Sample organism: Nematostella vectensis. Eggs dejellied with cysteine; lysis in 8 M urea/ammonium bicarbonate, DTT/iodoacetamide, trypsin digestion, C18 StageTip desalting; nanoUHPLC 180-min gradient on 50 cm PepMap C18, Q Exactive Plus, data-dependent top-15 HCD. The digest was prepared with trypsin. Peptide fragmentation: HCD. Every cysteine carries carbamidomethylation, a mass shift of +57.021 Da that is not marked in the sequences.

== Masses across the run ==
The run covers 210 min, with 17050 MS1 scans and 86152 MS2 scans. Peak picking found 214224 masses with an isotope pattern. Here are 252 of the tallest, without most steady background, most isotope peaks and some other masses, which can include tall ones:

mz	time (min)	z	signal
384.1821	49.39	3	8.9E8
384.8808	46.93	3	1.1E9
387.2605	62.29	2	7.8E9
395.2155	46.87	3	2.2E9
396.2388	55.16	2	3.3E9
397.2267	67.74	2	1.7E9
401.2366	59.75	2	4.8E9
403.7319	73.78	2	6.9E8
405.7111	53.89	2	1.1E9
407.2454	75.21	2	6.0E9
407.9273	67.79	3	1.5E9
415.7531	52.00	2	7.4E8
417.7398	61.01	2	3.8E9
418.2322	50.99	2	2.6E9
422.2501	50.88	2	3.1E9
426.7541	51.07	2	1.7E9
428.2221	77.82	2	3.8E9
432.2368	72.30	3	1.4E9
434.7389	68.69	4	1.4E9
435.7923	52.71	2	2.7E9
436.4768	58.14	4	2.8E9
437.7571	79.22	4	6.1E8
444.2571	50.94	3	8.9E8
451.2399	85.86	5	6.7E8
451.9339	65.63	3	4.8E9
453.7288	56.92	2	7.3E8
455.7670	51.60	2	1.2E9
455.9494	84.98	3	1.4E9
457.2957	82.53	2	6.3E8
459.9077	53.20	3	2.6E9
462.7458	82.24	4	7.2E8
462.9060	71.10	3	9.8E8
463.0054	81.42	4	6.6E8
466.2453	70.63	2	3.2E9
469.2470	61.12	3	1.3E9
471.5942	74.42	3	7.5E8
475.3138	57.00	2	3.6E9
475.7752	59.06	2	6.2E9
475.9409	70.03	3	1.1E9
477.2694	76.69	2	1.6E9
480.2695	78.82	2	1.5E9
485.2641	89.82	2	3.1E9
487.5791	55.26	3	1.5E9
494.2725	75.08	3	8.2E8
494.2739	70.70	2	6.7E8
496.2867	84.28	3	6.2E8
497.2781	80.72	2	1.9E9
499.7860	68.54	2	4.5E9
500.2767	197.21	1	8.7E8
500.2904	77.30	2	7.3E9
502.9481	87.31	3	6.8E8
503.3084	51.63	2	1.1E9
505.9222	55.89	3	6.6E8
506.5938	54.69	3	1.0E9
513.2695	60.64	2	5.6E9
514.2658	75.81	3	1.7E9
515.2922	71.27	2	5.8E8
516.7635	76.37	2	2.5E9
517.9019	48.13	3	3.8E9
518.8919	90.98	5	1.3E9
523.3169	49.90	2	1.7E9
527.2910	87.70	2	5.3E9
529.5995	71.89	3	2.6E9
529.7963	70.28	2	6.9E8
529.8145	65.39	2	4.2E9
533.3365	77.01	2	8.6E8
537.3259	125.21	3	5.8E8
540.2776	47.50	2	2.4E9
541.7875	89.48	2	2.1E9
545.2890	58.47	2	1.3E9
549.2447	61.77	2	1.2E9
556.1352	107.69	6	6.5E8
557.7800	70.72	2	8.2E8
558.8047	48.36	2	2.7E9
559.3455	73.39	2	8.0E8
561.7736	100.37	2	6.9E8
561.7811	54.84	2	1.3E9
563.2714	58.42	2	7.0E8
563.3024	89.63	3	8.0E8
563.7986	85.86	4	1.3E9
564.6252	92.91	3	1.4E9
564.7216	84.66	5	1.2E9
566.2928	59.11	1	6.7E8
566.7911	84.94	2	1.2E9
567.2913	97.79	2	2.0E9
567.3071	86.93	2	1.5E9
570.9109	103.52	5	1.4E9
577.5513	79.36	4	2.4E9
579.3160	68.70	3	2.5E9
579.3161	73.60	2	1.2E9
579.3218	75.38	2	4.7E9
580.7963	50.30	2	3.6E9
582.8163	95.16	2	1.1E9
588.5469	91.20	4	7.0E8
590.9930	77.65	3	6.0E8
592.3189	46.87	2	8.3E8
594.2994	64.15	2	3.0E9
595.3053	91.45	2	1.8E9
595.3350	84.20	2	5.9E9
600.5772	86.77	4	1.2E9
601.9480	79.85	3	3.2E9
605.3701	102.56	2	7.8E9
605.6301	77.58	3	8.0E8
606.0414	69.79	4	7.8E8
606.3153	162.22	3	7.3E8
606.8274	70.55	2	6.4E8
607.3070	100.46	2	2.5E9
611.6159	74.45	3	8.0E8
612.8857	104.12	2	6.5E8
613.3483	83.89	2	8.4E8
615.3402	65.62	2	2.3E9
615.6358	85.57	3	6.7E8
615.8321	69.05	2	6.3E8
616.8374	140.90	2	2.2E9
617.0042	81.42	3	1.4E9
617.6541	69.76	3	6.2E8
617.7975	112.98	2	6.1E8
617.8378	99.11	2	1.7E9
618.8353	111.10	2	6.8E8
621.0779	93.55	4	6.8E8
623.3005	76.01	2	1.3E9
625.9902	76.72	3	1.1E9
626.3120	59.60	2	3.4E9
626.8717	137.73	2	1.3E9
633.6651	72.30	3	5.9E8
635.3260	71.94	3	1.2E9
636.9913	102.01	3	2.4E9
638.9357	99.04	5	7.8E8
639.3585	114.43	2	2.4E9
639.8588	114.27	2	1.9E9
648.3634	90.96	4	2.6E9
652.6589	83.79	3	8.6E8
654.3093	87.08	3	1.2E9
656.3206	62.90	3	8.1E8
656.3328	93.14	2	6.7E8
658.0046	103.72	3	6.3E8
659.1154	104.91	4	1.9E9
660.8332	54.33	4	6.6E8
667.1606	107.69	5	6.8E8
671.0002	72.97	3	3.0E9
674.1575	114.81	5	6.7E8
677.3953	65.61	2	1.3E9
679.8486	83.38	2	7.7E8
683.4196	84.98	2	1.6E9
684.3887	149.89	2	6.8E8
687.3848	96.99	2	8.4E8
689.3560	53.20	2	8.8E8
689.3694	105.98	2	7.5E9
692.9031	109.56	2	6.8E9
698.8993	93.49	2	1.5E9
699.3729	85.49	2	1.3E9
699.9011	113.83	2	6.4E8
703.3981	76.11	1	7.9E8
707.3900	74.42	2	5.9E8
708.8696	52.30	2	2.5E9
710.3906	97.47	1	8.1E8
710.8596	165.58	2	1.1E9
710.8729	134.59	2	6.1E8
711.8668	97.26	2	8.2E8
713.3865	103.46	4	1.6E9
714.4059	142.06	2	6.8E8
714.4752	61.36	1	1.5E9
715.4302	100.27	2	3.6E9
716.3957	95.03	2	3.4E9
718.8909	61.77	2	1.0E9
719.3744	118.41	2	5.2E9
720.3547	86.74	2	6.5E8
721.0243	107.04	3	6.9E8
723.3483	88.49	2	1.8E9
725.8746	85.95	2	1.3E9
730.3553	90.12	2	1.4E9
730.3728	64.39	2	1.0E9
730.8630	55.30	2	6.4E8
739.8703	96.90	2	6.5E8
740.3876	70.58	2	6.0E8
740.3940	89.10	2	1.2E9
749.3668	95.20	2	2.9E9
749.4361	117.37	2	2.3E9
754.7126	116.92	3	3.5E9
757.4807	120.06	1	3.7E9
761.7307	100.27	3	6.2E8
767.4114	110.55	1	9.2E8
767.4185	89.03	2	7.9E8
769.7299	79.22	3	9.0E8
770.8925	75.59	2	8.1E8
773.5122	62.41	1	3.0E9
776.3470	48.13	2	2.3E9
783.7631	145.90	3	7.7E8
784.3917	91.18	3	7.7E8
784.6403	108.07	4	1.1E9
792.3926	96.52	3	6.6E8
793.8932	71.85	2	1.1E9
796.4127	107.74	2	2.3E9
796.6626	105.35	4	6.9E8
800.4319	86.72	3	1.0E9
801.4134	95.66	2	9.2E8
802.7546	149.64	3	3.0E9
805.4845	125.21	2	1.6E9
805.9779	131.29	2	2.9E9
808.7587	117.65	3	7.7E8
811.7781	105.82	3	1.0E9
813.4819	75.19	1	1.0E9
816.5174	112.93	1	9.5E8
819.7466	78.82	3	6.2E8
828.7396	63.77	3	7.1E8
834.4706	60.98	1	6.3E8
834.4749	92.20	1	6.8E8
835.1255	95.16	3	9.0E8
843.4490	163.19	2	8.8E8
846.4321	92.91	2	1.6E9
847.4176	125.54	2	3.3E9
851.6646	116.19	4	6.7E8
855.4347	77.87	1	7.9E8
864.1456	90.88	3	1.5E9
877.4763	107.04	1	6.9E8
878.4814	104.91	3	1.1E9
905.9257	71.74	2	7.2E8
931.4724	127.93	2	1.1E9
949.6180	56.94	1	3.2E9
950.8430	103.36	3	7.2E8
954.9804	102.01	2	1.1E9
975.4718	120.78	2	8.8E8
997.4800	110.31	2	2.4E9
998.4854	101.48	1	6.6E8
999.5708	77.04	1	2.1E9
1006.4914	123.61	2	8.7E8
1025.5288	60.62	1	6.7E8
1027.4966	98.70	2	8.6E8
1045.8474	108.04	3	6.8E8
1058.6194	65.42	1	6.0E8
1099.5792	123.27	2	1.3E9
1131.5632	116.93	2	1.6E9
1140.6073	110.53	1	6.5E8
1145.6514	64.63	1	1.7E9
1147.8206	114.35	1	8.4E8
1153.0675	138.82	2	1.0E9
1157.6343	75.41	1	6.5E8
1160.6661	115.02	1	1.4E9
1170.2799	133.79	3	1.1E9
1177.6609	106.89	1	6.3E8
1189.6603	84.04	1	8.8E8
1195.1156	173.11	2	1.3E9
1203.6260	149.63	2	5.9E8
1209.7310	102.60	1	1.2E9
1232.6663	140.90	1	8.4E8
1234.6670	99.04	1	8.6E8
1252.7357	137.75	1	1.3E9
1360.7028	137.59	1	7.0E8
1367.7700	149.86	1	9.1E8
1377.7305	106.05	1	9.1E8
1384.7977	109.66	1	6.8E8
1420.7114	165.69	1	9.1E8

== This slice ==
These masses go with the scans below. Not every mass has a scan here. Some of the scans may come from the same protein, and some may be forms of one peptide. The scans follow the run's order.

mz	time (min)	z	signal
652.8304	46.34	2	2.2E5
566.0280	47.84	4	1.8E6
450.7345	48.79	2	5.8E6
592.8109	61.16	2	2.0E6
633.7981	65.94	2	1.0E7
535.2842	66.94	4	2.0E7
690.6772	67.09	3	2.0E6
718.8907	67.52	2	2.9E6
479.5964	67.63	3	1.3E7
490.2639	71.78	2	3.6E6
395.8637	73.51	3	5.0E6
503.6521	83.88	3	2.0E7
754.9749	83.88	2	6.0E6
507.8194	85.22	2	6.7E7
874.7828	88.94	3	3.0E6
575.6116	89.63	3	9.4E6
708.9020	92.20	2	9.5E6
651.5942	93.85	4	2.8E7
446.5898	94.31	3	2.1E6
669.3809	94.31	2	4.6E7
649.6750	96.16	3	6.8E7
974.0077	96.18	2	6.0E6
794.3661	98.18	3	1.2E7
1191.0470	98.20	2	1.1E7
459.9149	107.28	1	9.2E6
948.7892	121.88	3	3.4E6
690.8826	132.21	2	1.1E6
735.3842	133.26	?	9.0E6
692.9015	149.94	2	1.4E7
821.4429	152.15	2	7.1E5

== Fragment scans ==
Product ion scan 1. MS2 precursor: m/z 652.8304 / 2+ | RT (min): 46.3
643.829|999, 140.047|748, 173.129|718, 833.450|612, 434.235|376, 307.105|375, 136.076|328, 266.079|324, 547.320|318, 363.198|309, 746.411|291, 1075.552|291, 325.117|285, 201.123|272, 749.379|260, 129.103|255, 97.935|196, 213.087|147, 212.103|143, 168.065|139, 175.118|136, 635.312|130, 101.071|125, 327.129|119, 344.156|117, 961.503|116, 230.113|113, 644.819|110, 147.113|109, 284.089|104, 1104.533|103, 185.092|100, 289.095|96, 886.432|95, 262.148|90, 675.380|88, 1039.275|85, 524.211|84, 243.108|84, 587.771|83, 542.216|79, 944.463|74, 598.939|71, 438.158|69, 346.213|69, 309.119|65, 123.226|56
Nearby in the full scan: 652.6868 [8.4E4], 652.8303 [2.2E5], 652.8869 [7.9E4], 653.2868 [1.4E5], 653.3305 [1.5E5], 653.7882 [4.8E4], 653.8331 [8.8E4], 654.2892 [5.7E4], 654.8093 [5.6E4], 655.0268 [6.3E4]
Match: QTNQSAQLATSR - 0.99
Peak assignments: 643.829 p-H2O^2, 833.450 y8, 434.235 y4, 547.320 y5, 363.198 y3, 746.411 y7, 1075.552 y10, 213.087 b2-NH3, 212.103 b2-H2O, 175.118 y1, 101.071 a1, 327.129 b3-NH3, 344.156 b3, 961.503 y9, 230.113 b2, 262.148 y2, 675.380 y6, 243.108 NQ internal, 542.216 b5-NH3

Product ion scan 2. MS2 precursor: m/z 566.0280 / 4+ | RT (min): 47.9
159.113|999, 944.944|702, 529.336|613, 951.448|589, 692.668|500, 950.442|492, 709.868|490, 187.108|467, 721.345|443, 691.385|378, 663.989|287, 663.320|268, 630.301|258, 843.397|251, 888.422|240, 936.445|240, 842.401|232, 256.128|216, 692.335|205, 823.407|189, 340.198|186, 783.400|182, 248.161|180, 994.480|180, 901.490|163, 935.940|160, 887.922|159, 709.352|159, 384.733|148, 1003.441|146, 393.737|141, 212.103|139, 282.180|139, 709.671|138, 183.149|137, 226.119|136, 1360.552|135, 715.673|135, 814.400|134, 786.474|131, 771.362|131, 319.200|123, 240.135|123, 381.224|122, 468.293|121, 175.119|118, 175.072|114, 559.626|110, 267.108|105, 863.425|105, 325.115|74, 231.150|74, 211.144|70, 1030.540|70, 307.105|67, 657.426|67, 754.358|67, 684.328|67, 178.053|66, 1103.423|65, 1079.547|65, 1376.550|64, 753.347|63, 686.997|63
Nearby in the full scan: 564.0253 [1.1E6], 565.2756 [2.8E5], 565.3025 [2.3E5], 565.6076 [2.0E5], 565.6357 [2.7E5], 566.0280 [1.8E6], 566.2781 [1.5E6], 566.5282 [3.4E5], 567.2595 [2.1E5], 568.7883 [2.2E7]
Match: VSSVNESRQDEEDEKPLATK - 0.99
Peak assignments: 159.113 a2, 944.944 y16^2, 529.336 y5, 692.668 y18^3+i, 187.108 b2, 721.345 y19^3, 663.320 y17^3, 630.301 y16^3, 843.397 b8-NH3+i, 888.422 y15^2+i, 936.445 y16-NH3^2, 842.401 b8-NH3, 256.128 b3-H2O, 692.335 y18^3, 823.407 y14^2, 248.161 y2, 994.480 y17^2, 901.490 y8, 935.940 y16-H2O^2, 887.922 y15^2, 384.733 y7-H2O^2, 393.737 y7^2, 282.180 PLA internal, 183.149 PL-CO internal, 814.400 y14-H2O^2, 786.474 y7, 771.362 y13-NH3^2, 319.200 y3, 175.072 SS internal, 211.144 PL internal, 1030.540 y9, 657.426 y6

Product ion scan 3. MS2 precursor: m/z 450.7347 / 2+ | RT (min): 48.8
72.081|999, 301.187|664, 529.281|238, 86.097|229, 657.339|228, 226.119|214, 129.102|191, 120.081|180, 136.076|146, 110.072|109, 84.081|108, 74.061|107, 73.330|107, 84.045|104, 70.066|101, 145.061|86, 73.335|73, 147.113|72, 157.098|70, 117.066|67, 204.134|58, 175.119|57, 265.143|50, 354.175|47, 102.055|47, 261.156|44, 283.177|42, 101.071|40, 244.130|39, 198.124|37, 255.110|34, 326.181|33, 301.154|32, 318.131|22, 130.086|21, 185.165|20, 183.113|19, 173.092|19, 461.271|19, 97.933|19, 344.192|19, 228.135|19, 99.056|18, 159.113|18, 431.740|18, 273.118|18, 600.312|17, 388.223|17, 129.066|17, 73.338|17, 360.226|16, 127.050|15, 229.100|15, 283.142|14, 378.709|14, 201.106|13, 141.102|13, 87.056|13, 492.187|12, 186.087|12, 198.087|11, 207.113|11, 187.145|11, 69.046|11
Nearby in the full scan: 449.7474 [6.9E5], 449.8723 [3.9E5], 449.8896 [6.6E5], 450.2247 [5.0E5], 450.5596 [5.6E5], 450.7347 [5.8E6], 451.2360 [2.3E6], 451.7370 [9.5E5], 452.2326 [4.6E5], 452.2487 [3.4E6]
Match: GSVGAPMPGK - 0.99
Peak assignments: 72.081 imm. V, 301.187 y3, 529.281 y5, 657.339 y7, 226.119 b3-H2O, 129.102 y1-H2O, 84.081 imm. K-NH3, 70.066 imm. P, 145.061 b2, 147.113 y1, 157.098 VG internal, 117.066 a2, 204.134 y2, 265.143 y5^2, 354.175 b5-H2O, 283.177 y3-H2O, 101.071 GA-CO internal, 244.130 b3, 301.154 b4, 130.086 y1-NH3, 228.135 VGA internal, 600.312 y6, 129.066 GA internal, 127.050 b2-H2O, 229.100 PM internal, 283.142 b4-H2O, 378.709 y8^2, 201.106 PM-CO internal

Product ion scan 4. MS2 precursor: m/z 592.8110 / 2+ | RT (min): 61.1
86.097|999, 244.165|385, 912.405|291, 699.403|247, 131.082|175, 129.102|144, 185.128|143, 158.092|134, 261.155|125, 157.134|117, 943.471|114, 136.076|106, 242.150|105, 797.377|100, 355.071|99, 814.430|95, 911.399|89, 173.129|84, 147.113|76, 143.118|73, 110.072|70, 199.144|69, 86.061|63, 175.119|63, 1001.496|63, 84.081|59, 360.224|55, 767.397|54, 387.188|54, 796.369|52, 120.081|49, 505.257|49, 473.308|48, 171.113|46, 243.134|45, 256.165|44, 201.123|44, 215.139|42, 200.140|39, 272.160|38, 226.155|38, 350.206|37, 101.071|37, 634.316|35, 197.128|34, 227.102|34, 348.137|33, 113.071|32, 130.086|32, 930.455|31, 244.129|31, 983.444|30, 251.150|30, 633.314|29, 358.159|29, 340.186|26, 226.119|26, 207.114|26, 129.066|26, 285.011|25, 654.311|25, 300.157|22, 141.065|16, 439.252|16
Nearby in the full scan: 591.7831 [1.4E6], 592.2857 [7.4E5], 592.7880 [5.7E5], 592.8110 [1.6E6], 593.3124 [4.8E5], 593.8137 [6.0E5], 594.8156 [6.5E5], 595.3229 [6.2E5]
Match: AGIEDPELVNK - 0.99
Peak assignments: 86.097 imm. L/I, 699.403 y6, 129.102 y1-H2O, 261.155 y2, 943.471 y8, 242.150 b3, 814.430 y7, 147.113 y1, 84.081 imm. K-NH3, 360.224 y3, 473.308 y4, 350.206 y6^2, 101.071 a2, 130.086 y1-NH3, 244.129 y2-NH3, 358.159 IED internal, 340.186 PEL internal, 129.066 b2, 300.157 GIE internal, 439.252 PELV internal

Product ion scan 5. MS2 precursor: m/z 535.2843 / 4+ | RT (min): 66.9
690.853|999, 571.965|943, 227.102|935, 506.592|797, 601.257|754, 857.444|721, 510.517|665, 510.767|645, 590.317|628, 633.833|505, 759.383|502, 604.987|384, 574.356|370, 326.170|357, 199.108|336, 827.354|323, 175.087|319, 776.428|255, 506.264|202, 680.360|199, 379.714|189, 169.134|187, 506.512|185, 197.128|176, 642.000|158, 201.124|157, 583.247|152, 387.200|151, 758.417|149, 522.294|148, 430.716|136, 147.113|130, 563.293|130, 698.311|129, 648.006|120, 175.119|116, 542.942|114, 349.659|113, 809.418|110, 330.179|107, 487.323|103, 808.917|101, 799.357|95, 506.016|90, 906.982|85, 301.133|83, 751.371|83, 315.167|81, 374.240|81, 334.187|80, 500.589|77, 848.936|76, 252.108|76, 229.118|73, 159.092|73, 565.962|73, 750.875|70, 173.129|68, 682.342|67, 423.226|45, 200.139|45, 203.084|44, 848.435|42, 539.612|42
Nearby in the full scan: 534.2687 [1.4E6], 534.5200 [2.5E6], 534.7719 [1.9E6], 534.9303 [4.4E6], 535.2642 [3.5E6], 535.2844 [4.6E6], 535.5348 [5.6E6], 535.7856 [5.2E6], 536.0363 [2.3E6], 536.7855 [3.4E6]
Match: VPEVPVHNSPSYIRPSGFR - 0.99
Peak assignments: 690.853 y12^2, 571.965 y15^3, 227.102 PE internal, 506.592 y13^3, 857.444 y15^2, 510.517 y18^4, 510.767 y18^4+i, 590.317 y10^2, 633.833 y11^2, 759.383 y13^2, 604.987 y16^3, 326.170 b3, 199.108 PE-CO internal, 680.360 y18^3, 379.714 b7^2, 169.134 a2, 197.128 b2, 201.124 EV-CO internal, 758.417 b7, 522.294 b5, 563.293 y5, 648.006 y17^3, 175.119 y1, 809.418 y14^2+i, 808.917 y14^2, 906.982 y16^2, 751.371 y13-NH3^2+i, 334.187 PVH internal, 848.936 y15-NH3^2, 252.108 HN internal, 229.118 EV internal, 750.875 y13-NH3^2, 682.342 y12-NH3^2, 423.226 PEVP internal, 848.435 y15-H2O^2, 539.612 y14^3

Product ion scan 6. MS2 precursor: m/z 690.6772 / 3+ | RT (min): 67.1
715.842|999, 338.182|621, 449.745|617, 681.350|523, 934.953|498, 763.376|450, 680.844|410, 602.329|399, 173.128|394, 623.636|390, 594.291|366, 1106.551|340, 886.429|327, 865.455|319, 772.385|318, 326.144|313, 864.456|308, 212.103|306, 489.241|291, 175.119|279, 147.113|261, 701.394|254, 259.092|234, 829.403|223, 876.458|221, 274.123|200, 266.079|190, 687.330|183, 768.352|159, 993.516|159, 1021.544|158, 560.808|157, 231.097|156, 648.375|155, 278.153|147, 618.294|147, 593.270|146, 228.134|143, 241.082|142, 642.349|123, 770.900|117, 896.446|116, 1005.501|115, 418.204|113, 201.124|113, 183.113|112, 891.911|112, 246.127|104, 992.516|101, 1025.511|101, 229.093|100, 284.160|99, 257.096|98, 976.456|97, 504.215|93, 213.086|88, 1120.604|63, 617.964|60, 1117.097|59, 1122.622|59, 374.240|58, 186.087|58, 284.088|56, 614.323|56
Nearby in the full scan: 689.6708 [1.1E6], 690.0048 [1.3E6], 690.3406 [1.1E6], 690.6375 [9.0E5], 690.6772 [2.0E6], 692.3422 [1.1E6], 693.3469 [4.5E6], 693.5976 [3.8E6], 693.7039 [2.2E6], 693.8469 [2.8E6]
Match: SLPNNLGWSSDQRPSSAPR at M+1 - 0.99
Peak assignments: 715.842 y13^2, 449.745 y8^2, 934.953 y17^2, 763.376 y14-H2O^2, 173.128 a2, 623.636 y17^3, 594.291 y11^2, 886.429 y16^2, 772.385 y14^2, 326.144 PNN internal, 175.119 y1, 829.403 y15^2, 687.330 y12^2, 201.124 b2, 183.113 b2-H2O, 614.323 y6

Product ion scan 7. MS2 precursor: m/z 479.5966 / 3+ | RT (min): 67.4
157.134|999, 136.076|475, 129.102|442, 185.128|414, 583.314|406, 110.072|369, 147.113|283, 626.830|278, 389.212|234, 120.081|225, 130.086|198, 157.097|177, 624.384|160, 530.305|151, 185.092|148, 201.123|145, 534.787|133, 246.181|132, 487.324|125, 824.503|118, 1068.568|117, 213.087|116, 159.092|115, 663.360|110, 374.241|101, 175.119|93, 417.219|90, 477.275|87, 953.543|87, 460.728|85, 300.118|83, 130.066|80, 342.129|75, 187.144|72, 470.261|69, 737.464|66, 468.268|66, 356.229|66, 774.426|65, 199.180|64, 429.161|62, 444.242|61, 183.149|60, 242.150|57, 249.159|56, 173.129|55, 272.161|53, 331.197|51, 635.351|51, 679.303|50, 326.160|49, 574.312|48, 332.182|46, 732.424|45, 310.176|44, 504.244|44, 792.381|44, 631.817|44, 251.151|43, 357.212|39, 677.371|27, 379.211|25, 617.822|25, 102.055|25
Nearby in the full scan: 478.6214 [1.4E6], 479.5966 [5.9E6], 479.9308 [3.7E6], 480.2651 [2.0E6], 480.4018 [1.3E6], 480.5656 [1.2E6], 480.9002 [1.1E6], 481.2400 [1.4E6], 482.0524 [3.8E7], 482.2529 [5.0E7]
Match: ALSPDESLHIQVK - 0.99
Peak assignments: 157.134 a2, 129.102 y1-H2O, 185.128 b2, 583.314 y10^2, 110.072 imm. H, 147.113 y1, 626.830 y11^2, 389.212 y10^3, 130.086 y1-NH3, 157.097 SP-CO internal, 624.384 y5, 185.092 SP internal, 201.123 LS internal, 534.787 y9^2, 246.181 y2, 487.324 y4, 824.503 y7, 1068.568 y9, 213.087 PD internal, 374.241 y3, 477.275 y8^2, 953.543 y8, 300.118 SPD internal, 342.129 PDE internal, 737.464 y6, 468.268 y8-H2O^2, 356.229 y3-H2O, 429.161 SPDE internal, 242.150 IQ internal, 173.129 LS-CO internal, 272.161 b3, 679.303 PDESLH internal, 574.312 y10-H2O^2, 251.151 LH internal, 357.212 y3-NH3, 379.211 HIQ internal, 617.822 y11-H2O^2, 102.055 imm. E

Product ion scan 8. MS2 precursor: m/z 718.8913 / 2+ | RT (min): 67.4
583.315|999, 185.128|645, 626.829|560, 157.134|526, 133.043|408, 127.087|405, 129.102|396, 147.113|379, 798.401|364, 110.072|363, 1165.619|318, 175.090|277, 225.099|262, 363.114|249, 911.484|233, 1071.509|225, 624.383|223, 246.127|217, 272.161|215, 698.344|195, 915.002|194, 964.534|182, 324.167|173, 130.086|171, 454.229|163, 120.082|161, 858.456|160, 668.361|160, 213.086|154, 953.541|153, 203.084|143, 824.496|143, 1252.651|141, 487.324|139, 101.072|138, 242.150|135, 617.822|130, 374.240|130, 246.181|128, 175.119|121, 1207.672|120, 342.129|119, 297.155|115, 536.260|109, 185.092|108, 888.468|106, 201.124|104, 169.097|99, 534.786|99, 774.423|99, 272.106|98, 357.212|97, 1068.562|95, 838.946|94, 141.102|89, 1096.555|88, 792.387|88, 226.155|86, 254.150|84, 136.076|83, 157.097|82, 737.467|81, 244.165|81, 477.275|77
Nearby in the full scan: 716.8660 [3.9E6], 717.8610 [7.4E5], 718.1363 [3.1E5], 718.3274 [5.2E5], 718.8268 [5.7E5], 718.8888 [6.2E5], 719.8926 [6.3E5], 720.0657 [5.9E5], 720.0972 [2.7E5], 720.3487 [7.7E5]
Same neutral mass as scan 7, in a different charge state and at about the same time. The peaks in common include that scan's y6, y7, y8, y8^2, y9, y9^2, y10^2 and y11^2.
Match: ALSPDESLHIQVK - 0.99
Peak assignments: 583.315 y10^2, 185.128 b2, 626.829 y11^2, 157.134 a2, 129.102 y1-H2O, 147.113 y1, 110.072 imm. H, 1165.619 y10, 624.383 y5, 272.161 b3, 130.086 y1-NH3, 213.086 PD internal, 953.541 y8, 824.496 y7, 1252.651 y11, 487.324 y4, 101.072 imm. Q, 242.150 IQ internal, 617.822 y11-H2O^2, 374.240 y3, 246.181 y2, 342.129 PDE internal, 185.092 SP internal, 201.124 LS internal, 534.786 y9^2, 357.212 y3-NH3, 1068.562 y9, 254.150 b3-H2O, 157.097 SP-CO internal, 737.467 y6, 244.165 a3, 477.275 y8^2

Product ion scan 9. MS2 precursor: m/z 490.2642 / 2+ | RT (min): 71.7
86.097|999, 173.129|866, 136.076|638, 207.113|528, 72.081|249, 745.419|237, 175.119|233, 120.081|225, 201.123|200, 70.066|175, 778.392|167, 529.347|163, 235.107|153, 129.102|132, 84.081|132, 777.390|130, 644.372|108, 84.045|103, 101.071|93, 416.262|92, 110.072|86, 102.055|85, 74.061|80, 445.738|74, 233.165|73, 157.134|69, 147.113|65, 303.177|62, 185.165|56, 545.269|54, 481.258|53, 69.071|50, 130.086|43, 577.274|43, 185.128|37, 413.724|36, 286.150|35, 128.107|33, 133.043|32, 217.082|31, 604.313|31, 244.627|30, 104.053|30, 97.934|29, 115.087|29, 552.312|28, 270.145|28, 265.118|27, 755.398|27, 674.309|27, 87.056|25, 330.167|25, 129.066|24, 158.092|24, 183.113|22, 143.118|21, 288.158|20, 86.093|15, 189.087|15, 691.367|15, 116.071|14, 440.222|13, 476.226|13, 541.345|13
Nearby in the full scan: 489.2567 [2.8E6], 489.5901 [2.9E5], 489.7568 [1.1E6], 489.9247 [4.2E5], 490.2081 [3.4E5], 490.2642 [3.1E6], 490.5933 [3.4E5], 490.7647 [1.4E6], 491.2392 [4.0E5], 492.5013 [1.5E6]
Match: AYTDLLQR - 0.99
Peak assignments: 86.097 imm. L/I, 136.076 imm. Y, 207.113 a2, 745.419 y6, 175.119 y1, 529.347 y4, 235.107 b2, 644.372 y5, 84.045 imm. Q-NH3, 101.071 imm. Q, 416.262 y3, 74.061 imm. T, 445.738 y7-H2O^2, 303.177 y2, 481.258 p-H2O^2, 286.150 y2-NH3, 217.082 TD internal, 265.118 YT internal, 330.167 TDL internal, 158.092 y1-NH3, 189.087 TD-CO internal

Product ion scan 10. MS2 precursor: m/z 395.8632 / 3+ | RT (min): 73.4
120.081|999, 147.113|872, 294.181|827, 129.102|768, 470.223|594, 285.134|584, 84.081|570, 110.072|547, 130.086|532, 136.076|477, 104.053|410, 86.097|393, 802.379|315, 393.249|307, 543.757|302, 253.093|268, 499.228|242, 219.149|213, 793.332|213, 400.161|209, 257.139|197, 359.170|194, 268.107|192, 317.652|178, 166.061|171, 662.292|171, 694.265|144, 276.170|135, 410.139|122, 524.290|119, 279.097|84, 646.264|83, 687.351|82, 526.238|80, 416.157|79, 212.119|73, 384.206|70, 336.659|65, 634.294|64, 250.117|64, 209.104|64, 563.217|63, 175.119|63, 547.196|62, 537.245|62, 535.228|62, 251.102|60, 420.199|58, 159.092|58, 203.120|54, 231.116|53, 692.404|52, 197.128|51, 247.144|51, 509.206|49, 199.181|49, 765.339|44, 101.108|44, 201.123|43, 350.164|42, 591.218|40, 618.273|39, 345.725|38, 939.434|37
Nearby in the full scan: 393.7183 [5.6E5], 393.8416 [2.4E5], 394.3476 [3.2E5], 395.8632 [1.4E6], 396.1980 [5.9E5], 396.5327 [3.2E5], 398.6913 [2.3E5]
Match: VFHDYMVFK - 0.99
Peak assignments: 120.081 imm. F, 147.113 y1, 294.181 y2, 129.102 y1-H2O, 470.223 y7^2, 285.134 FH internal, 84.081 imm. K-NH3, 110.072 imm. H, 130.086 y1-NH3, 136.076 imm. Y, 104.053 imm. M, 802.379 y6, 393.249 y3, 543.757 y8^2, 253.093 HD internal, 499.228 b4, 219.149 a2, 793.332 b6, 400.161 FHD internal, 257.139 FH-CO internal, 662.292 b5, 276.170 y2-H2O, 410.139 DYM internal, 524.290 y4, 279.097 DY internal, 687.351 y5, 416.157 HDY internal, 384.206 b3, 634.294 a5, 250.117 b4^2, 547.196 HDYM internal, 251.102 DY-CO internal, 203.120 MV-CO internal, 231.116 MV internal, 197.128 y3^2, 247.144 b2, 509.206 DYMV internal, 765.339 a6, 101.108 imm. K, 939.434 y7

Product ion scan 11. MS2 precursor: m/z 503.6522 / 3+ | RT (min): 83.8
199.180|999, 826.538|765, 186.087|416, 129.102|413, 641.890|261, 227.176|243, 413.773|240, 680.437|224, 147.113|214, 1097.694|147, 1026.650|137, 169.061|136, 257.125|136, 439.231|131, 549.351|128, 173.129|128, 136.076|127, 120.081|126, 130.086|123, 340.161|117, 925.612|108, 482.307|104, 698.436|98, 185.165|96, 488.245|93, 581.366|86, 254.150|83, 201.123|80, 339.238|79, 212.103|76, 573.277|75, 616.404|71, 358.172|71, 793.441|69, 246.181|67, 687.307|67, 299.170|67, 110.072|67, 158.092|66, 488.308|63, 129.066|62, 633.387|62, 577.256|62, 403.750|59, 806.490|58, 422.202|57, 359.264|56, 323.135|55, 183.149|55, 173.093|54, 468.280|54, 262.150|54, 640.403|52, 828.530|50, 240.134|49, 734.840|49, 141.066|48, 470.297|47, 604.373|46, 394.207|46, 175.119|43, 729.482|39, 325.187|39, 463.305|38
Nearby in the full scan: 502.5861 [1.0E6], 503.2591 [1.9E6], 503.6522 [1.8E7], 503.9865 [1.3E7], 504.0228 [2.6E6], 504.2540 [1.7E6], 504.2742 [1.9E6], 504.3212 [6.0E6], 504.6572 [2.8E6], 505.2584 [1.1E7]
Match: LLGQATVPLKELVK - 0.99
Peak assignments: 199.180 a2, 826.538 y7, 186.087 GQ internal, 129.102 y1-H2O, 641.890 y12^2, 227.176 b2, 413.773 y7^2, 680.437 PLKELV internal, 147.113 y1, 1097.694 y10, 1026.650 y9, 257.125 GQA internal, 549.351 y10^2, 173.129 TV-CO internal, 130.086 y1-NH3, 925.612 y8, 698.436 y13^2, 581.366 PLKEL internal, 201.123 TV internal, 339.238 PLK internal, 616.404 y5, 358.172 GQAT internal, 246.181 y2, 299.170 LGQ internal, 158.092 GQ-CO internal, 488.308 y4, 359.264 y3, 173.093 AT internal, 468.280 PLKE internal, 470.297 y4-H2O, 604.373 y11-H2O^2, 729.482 y6, 463.305 y8^2

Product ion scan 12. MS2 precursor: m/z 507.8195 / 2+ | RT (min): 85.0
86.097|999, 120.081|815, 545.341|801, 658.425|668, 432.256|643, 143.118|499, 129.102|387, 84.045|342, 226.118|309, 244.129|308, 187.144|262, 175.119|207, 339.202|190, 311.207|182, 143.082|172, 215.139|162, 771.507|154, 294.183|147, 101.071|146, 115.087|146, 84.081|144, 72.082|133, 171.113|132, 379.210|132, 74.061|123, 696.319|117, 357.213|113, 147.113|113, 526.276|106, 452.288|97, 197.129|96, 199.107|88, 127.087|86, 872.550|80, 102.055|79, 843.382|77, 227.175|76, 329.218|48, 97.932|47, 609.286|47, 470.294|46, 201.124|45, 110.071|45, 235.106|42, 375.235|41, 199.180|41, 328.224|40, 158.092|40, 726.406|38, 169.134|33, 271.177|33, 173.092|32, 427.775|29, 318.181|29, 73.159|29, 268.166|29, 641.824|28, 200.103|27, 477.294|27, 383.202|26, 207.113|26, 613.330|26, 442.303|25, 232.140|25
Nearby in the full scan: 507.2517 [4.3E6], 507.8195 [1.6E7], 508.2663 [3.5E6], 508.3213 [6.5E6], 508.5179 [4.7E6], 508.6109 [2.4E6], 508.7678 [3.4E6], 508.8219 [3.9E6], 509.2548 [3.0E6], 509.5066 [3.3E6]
Match: AATLLIGSLR - 0.99
Peak assignments: 86.097 imm. L/I, 545.341 y5, 658.425 y6, 432.256 y4, 143.118 IG-CO internal, 226.118 b3-H2O, 244.129 b3, 187.144 TL-CO internal, 175.119 y1, 339.202 b4-H2O, 143.082 b2, 215.139 TL internal, 771.507 y7, 115.087 a2, 171.113 IG internal, 74.061 imm. T, 357.213 b4, 452.288 b5-H2O, 197.129 TL-H2O internal, 872.550 y8, 227.175 LL internal, 329.218 a4, 470.294 b5, 201.124 SL internal, 375.235 y3, 199.180 LL-CO internal, 328.224 TLL internal, 158.092 y1-NH3, 271.177 y2-NH3, 173.092 AT internal, 427.775 y8-H2O^2, 442.303 a5

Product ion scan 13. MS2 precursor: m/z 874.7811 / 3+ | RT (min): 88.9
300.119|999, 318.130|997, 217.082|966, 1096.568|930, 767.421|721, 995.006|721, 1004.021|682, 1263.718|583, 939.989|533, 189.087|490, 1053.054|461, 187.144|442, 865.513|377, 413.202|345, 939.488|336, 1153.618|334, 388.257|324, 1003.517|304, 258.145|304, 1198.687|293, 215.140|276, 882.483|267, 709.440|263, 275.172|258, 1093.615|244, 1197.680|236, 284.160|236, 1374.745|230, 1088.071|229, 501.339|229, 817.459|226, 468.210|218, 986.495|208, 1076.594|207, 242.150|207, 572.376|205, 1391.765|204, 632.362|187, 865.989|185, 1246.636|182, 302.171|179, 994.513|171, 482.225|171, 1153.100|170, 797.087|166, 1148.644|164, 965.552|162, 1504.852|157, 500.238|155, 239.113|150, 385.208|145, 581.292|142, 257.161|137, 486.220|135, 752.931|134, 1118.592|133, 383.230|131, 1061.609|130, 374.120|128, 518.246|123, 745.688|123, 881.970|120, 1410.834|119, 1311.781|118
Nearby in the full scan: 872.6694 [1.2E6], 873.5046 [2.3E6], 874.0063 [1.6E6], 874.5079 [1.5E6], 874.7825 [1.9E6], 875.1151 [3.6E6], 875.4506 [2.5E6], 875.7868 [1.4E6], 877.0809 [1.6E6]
Match: SETLSVQDEELQGLQQQHALLQK - 0.99
Peak assignments: 300.119 b3-H2O, 318.130 b3, 217.082 b2, 1096.568 y19^2, 995.006 y17-NH3^2, 1004.021 y17^2+i, 1263.718 y11, 939.989 y16^2+i, 189.087 a2, 1053.054 y18^2, 187.144 TL-CO internal, 413.202 b4-H2O, 939.488 y16^2, 388.257 y3, 1003.517 y17^2, 258.145 y2-NH3, 215.140 TL internal, 709.440 y6, 275.172 y2, 1093.615 y9, 284.160 TLS-H2O internal, 1374.745 y12-NH3, 501.339 y4, 817.459 y14^2, 1076.594 y9-NH3, 242.150 LQ internal, 572.376 y5, 1391.765 y12, 632.362 y11^2, 302.171 TLS internal, 994.513 y17-H2O^2, 1153.100 y20^2, 965.552 y8, 1504.852 y13, 500.238 b5-H2O, 257.161 y2-H2O, 752.931 y13^2, 374.120 DEE internal, 518.246 b5, 881.970 y15^2

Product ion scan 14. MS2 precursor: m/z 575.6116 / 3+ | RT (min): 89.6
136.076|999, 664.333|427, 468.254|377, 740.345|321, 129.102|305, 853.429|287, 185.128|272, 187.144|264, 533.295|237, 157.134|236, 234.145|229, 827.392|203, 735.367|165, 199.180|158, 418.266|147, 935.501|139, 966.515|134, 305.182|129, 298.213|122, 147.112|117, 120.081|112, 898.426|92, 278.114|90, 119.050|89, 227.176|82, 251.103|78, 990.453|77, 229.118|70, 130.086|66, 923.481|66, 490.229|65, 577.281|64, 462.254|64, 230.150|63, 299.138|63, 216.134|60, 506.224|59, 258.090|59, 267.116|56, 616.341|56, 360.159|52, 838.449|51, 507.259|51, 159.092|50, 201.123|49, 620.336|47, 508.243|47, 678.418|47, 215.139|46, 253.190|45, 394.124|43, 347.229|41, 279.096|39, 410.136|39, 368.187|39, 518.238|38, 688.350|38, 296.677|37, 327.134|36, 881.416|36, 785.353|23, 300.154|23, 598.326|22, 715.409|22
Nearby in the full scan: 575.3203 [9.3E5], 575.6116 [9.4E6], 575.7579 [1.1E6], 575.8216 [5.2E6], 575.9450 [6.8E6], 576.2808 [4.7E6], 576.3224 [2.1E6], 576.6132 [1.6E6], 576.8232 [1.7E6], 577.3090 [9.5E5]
Match: TKYNIDYYMDLASK - 0.99
Peak assignments: 136.076 imm. Y, 664.333 y6, 129.102 y1-H2O, 185.128 LA internal, 533.295 y5, 157.134 LA-CO internal, 234.145 y2, 827.392 y7, 735.367 b6, 418.266 y4, 305.182 y3, 147.112 y1, 898.426 b7, 278.114 YN internal, 251.103 DY-CO internal, 990.453 y8, 229.118 ID internal, 130.086 y1-NH3, 490.229 b4-NH3, 230.150 b2, 299.138 YY-CO internal, 216.134 y2-H2O, 506.224 YNID internal, 360.159 MDL internal, 507.259 b4, 201.123 y4-NH3^2, 620.336 b5, 279.096 DY internal, 410.136 YMD internal, 368.187 b6^2, 327.134 YY internal, 300.154 DLA internal

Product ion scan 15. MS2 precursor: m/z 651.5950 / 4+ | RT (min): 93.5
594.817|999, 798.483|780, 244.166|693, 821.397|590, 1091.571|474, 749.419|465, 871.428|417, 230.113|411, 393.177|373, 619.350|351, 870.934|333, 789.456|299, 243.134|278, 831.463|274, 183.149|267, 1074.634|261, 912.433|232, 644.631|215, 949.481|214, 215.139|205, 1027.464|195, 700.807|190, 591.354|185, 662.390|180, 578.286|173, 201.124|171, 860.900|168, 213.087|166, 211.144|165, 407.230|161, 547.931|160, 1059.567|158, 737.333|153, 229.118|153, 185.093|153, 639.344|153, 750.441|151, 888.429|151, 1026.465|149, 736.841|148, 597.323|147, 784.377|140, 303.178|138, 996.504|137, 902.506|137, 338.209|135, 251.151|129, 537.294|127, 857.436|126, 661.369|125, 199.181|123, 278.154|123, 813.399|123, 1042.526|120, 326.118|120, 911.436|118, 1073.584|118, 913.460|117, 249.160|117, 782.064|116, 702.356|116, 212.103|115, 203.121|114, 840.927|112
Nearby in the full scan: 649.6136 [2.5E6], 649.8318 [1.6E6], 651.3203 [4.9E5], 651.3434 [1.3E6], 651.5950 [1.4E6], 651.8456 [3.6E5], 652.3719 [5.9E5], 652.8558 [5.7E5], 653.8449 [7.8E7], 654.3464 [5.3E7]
Match: LKEEFGDHSIRDVDVLSAALYPK at M+1 - 0.90
Peak assignments: 244.166 y2, 821.397 b14^2, 749.419 y7, 871.428 b15^2+i, 230.113 SAA internal, 870.934 b15^2, 1027.464 b9-NH3+i, 591.354 y5, 662.390 y6, 407.230 y3, 547.931 b14^3, 1059.567 y10-NH3, 1026.465 b9-NH3, 212.103 SAA-H2O internal

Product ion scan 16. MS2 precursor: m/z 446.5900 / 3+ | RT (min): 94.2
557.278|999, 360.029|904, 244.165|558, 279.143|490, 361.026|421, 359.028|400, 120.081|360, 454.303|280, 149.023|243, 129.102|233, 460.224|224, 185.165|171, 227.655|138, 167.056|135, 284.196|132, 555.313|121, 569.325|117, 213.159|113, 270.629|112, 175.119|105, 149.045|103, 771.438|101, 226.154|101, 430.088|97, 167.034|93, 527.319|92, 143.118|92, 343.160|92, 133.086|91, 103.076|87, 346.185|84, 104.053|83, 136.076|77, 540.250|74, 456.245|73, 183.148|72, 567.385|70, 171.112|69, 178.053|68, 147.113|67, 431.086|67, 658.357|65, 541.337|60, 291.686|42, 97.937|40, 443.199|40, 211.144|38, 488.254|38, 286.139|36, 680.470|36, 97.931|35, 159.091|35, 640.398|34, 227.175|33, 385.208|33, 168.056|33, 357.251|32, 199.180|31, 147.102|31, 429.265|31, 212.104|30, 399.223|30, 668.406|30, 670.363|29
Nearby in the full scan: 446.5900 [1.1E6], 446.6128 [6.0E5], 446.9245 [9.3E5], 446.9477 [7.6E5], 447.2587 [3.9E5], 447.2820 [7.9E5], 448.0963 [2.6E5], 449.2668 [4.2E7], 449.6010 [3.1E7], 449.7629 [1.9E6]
Match: VLAVGDLLPNGNR - 0.99
Peak assignments: 557.278 y5, 279.143 y5^2, 460.224 y4, 185.165 a2, 284.196 b3, 555.313 b6, 213.159 b2, 270.629 y5-NH3^2, 175.119 y1, 527.319 a6, 343.160 AVGD internal, 346.185 y3, 540.250 y5-NH3, 443.199 y4-NH3, 286.139 GDL internal, 385.208 VGDL internal, 399.223 GDLL internal, 670.363 y6

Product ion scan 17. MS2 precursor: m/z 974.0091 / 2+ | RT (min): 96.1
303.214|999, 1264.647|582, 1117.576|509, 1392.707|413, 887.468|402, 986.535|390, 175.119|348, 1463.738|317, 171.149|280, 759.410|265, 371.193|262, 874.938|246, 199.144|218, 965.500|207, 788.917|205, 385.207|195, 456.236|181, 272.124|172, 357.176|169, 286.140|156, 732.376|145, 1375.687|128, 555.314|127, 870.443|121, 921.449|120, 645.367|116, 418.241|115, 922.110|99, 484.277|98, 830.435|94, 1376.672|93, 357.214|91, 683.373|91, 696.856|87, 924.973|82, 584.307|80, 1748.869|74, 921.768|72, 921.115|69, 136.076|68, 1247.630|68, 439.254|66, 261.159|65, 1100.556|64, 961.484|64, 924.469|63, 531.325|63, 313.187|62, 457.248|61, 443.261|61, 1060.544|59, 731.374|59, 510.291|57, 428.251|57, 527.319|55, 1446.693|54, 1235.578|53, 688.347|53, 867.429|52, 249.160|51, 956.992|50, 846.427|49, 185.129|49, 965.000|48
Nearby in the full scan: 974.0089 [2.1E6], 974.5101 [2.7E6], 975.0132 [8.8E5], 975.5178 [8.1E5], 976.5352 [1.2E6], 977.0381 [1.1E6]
Match: VVGDLAQFMVQNNLDKR - 0.99
Peak assignments: 303.214 y2, 1264.647 y10, 1117.576 y9, 1392.707 y11, 887.468 y7, 986.535 y8, 175.119 y1, 1463.738 y12, 171.149 a2, 759.410 y6, 371.193 b4, 874.938 y15^2, 199.144 b2, 965.500 p-NH3^2, 788.917 y13^2, 385.207 VGDL internal, 272.124 VGD internal, 357.176 GDLA internal, 286.140 GDL internal, 732.376 y12^2, 1375.687 y11-NH3, 555.314 b6, 870.443 y7-NH3, 645.367 y5, 418.241 y3, 484.277 b5, 830.435 b8, 357.214 LDK internal, 683.373 b7, 696.856 y11^2, 924.973 y16^2+i, 1748.869 y15, 1247.630 y10-NH3, 1100.556 y9-NH3, 961.484 b9, 924.469 y16^2, 531.325 y4, 313.187 LAQ internal, 1060.544 b10, 527.319 a6, 688.347 y11-NH3^2, 846.427 y14^2, 185.129 LA internal, 965.000 p-H2O^2

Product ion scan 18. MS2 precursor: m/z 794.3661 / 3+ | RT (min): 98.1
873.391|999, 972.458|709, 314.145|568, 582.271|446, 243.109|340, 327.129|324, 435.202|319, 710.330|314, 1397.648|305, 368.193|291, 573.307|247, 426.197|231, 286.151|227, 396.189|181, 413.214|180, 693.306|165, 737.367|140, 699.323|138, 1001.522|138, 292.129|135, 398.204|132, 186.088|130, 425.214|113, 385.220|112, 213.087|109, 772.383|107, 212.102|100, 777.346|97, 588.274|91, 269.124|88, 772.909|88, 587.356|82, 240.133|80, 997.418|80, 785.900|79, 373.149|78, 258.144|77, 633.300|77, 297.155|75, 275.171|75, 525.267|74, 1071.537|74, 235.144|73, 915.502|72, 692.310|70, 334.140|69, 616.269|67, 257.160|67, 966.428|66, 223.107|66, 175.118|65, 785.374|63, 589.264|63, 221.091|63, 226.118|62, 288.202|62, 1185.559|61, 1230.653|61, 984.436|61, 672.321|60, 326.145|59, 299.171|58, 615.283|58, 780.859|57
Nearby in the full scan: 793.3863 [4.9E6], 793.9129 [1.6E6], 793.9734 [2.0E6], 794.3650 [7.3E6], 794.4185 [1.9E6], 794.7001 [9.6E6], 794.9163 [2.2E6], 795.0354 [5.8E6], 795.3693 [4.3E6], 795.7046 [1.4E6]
Match: GANAVGYTSYPDNVVYQFCQK - 0.99
Peak assignments: 873.391 y6, 972.458 y7, 314.145 b4, 582.271 y4, 243.109 b3, 327.129 PDN internal, 435.202 y3, 710.330 y5, 1397.648 y11, 426.197 PDNV internal, 286.151 a4, 396.189 b5-NH3, 413.214 b5, 693.306 y5-NH3, 699.323 y11^2, 292.129 YQ internal, 186.088 AN internal, 385.220 a5, 213.087 PD internal, 258.144 y2-NH3, 633.300 b7, 275.171 y2, 525.267 PDNVV internal, 1071.537 y8, 616.269 b7-NH3, 257.160 y2-H2O, 966.428 b10-H2O, 221.091 GY internal, 1185.559 y9, 984.436 b10, 615.283 b7-H2O, 780.859 y12^2

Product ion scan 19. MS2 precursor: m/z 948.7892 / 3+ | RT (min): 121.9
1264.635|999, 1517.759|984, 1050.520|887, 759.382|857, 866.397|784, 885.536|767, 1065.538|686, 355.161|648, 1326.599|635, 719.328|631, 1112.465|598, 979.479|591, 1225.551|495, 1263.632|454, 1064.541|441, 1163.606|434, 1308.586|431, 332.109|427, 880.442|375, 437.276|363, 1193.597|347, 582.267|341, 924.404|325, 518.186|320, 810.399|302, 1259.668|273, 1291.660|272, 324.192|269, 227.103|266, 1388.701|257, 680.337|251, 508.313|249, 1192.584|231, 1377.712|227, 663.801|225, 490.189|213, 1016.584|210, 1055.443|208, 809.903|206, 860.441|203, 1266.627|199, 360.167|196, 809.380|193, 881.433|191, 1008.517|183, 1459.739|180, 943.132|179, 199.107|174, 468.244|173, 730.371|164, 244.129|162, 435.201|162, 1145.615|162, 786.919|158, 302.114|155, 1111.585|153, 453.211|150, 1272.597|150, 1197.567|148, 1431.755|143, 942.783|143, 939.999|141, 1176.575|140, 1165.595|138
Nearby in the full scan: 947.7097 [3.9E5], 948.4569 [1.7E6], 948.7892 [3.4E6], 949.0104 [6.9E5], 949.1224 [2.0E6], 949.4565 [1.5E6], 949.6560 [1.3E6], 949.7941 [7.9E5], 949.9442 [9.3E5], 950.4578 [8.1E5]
Match: LSDHGGIEDMGLTPEQLALFHFMER at M+1 - 0.99
Peak assignments: 1517.759 y12, 1050.520 y8, 759.382 y12^2, 866.397 y6, 355.161 PEQ internal, 1326.599 b13, 719.328 y5, 1112.465 b11, 979.479 y7, 1225.551 b12, 1163.606 y9, 1308.586 b13-H2O, 582.267 y4, 924.404 b9, 810.399 y13^2+i, 1291.660 y10, 227.103 PE internal, 680.337 b7, 663.801 b13^2, 1055.443 b10, 809.903 y13^2, 360.167 y5^2, 809.380 b8, 199.107 TP internal, 468.244 PEQL internal, 435.201 y3, 453.211 b4, 942.783 p-NH3^3

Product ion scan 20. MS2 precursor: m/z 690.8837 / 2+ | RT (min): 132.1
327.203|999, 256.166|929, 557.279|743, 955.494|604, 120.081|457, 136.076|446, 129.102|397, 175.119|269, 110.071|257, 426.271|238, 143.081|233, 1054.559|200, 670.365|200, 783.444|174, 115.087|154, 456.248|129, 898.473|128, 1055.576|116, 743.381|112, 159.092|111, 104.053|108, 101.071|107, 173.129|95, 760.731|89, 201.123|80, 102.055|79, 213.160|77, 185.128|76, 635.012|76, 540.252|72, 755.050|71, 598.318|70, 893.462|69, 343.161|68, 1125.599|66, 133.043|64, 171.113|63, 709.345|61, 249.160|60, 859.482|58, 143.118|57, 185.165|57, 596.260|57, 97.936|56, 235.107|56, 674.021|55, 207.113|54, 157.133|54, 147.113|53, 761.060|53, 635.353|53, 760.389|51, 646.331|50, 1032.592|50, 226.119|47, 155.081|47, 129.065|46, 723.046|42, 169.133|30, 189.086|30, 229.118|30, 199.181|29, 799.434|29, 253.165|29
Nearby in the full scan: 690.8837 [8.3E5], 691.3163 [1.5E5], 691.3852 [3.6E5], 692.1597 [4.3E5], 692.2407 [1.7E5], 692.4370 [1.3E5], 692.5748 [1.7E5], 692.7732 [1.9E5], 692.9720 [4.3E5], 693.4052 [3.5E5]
Against scan 16, the neutral mass is about 43.00 Da heavier. Shared peaks include that scan's y1, y5 and y6. Moved by the same mass: scan 16's b2 to 256.166, b3 to 327.203, b6 to 598.318.
Match: [+43.0058]-VLAVGDLLPNGNR - 0.90
Peak assignments: 327.203 b3, 256.166 b2, 557.279 y5, 955.494 y9, 175.119 y1, 426.271 b4, 143.081 b1, 1054.559 y10, 670.365 y6, 783.444 y7, 115.087 a1, 898.473 y8, 201.123 DL-CO internal, 185.128 LA internal, 540.252 y5-NH3, 598.318 b6, 343.161 AVGD internal, 1125.599 y11, 171.113 AV internal, 143.118 AV-CO internal, 157.133 LA-CO internal, 229.118 DL internal

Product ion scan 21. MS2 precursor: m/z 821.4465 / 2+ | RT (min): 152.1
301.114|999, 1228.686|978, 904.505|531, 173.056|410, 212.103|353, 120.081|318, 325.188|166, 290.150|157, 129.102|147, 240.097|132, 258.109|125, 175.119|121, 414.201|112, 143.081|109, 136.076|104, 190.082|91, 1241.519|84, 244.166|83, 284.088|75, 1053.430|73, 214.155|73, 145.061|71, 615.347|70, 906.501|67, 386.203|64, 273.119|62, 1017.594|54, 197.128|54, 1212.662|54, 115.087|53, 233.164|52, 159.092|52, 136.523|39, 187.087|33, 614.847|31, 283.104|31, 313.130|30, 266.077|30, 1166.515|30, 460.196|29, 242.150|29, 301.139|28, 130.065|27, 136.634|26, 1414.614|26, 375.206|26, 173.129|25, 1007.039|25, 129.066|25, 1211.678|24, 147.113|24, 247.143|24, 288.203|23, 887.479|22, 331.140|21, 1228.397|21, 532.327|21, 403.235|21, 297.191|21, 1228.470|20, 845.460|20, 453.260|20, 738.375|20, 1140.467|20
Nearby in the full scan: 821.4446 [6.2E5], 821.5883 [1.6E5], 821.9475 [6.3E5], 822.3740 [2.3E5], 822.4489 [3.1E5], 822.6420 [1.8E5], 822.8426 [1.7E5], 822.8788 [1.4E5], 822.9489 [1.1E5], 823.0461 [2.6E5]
Match: [+43.0058]-EQIPNIPFQMLLR - 0.90
Peak assignments: 301.114 b2, 1228.686 y10, 904.505 y7, 173.056 b1, 212.103 PN internal, 120.081 imm. F, 325.188 IPN internal, 175.119 y1, 414.201 b3, 284.088 b2-NH3, 214.155 QI-CO internal, 145.061 a1, 386.203 a3, 273.119 a2, 1017.594 y8, 614.847 y10^2, 283.104 b2-H2O, 242.150 QI internal, 288.203 y2, 887.479 y7-NH3, 532.327 y4, 738.375 b6

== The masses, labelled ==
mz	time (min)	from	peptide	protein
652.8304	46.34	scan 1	QTNQSAQLATSR	Uncharacterized protein (A7RVK8)
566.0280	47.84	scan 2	VSSVNESRQDEEDEKPLATK	Uncharacterized protein (A7RVK8)
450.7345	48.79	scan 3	GSVGAPMPGK	Pyruvate carboxylase (A7RIZ1)
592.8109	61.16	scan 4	AGIEDPELVNK	Uncharacterized protein (A7RVK8)
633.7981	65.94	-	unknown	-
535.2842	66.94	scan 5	VPEVPVHNSPSYIRPSGFR	Pyruvate carboxylase (A7RIZ1)
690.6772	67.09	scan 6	SLPNNLGWSSDQRPSSAPR at M+1	Uncharacterized protein (A7RVK8)
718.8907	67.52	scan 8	ALSPDESLHIQVK	C2 domain-containing protein (A7SHB9)
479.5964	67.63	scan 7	ALSPDESLHIQVK	C2 domain-containing protein (A7SHB9)
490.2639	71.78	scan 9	AYTDLLQR	Uncharacterized protein (A7RVK8)
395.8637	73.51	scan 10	VFHDYMVFK	Pyruvate carboxylase (A7RIZ1)
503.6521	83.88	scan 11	LLGQATVPLKELVK	C2 domain-containing protein (A7SHB9)
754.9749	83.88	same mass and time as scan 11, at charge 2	LLGQATVPLKELVK	C2 domain-containing protein (A7SHB9)
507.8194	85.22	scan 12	AATLLIGSLR	Pyruvate carboxylase (A7RIZ1)
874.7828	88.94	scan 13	SETLSVQDEELQGLQQQHALLQK	Uncharacterized protein (A7RVK8)
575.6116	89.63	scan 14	TKYNIDYYMDLASK	Pyruvate carboxylase (A7RIZ1)
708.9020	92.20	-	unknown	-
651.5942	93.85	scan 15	LKEEFGDHSIRDVDVLSAALYPK at M+1	Pyruvate carboxylase (A7RIZ1)
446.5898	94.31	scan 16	VLAVGDLLPNGNR	Pyruvate carboxylase (A7RIZ1)
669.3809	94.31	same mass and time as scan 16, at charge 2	VLAVGDLLPNGNR	Pyruvate carboxylase (A7RIZ1)
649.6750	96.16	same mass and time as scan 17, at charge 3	VVGDLAQFMVQNNLDKR	Pyruvate carboxylase (A7RIZ1)
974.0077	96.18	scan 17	VVGDLAQFMVQNNLDKR	Pyruvate carboxylase (A7RIZ1)
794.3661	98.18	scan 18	GANAVGYTSYPDNVVYQFCQK	Pyruvate carboxylase (A7RIZ1)
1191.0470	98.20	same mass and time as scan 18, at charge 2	GANAVGYTSYPDNVVYQFCQK	Pyruvate carboxylase (A7RIZ1)
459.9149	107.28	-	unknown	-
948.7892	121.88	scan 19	LSDHGGIEDMGLTPEQLALFHFMER at M+1	Uncharacterized protein (A7RVK8)
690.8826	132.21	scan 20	[+43.0058]-VLAVGDLLPNGNR	Pyruvate carboxylase (A7RIZ1)
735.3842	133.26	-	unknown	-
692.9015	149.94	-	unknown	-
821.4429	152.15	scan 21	[+43.0058]-EQIPNIPFQMLLR	Pyruvate carboxylase (A7RIZ1)

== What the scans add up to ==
- Scans 1, 2, 4, 6, 9, 13 and 19: 7 peptides of Uncharacterized protein (NEMVEDRAFT_v1g202784, A7RVK8). These scans cover residues 59-77, 266-273, 301-323, 399-423, 533-552, 625-635 and 651-662 of its 734 residues.
- Scans 3, 5, 10, 12, 14, 15, 16, 17, 18, 20 and 21: 10 peptides of Pyruvate carboxylase (NEMVEDRAFT_v1g178585, A7RIZ1). These scans cover residues 542-560, 650-683, 734-747, 769-778, 931-947, 1012-1043, 1081-1093 and 1129-1138 of its 1200 residues.
- Scans 7, 8 and 11: 2 peptides of C2 domain-containing protein (NEMVEDRAFT_v1g212291, A7SHB9). These scans cover residues 62-74 and 84-97 of its 145 residues.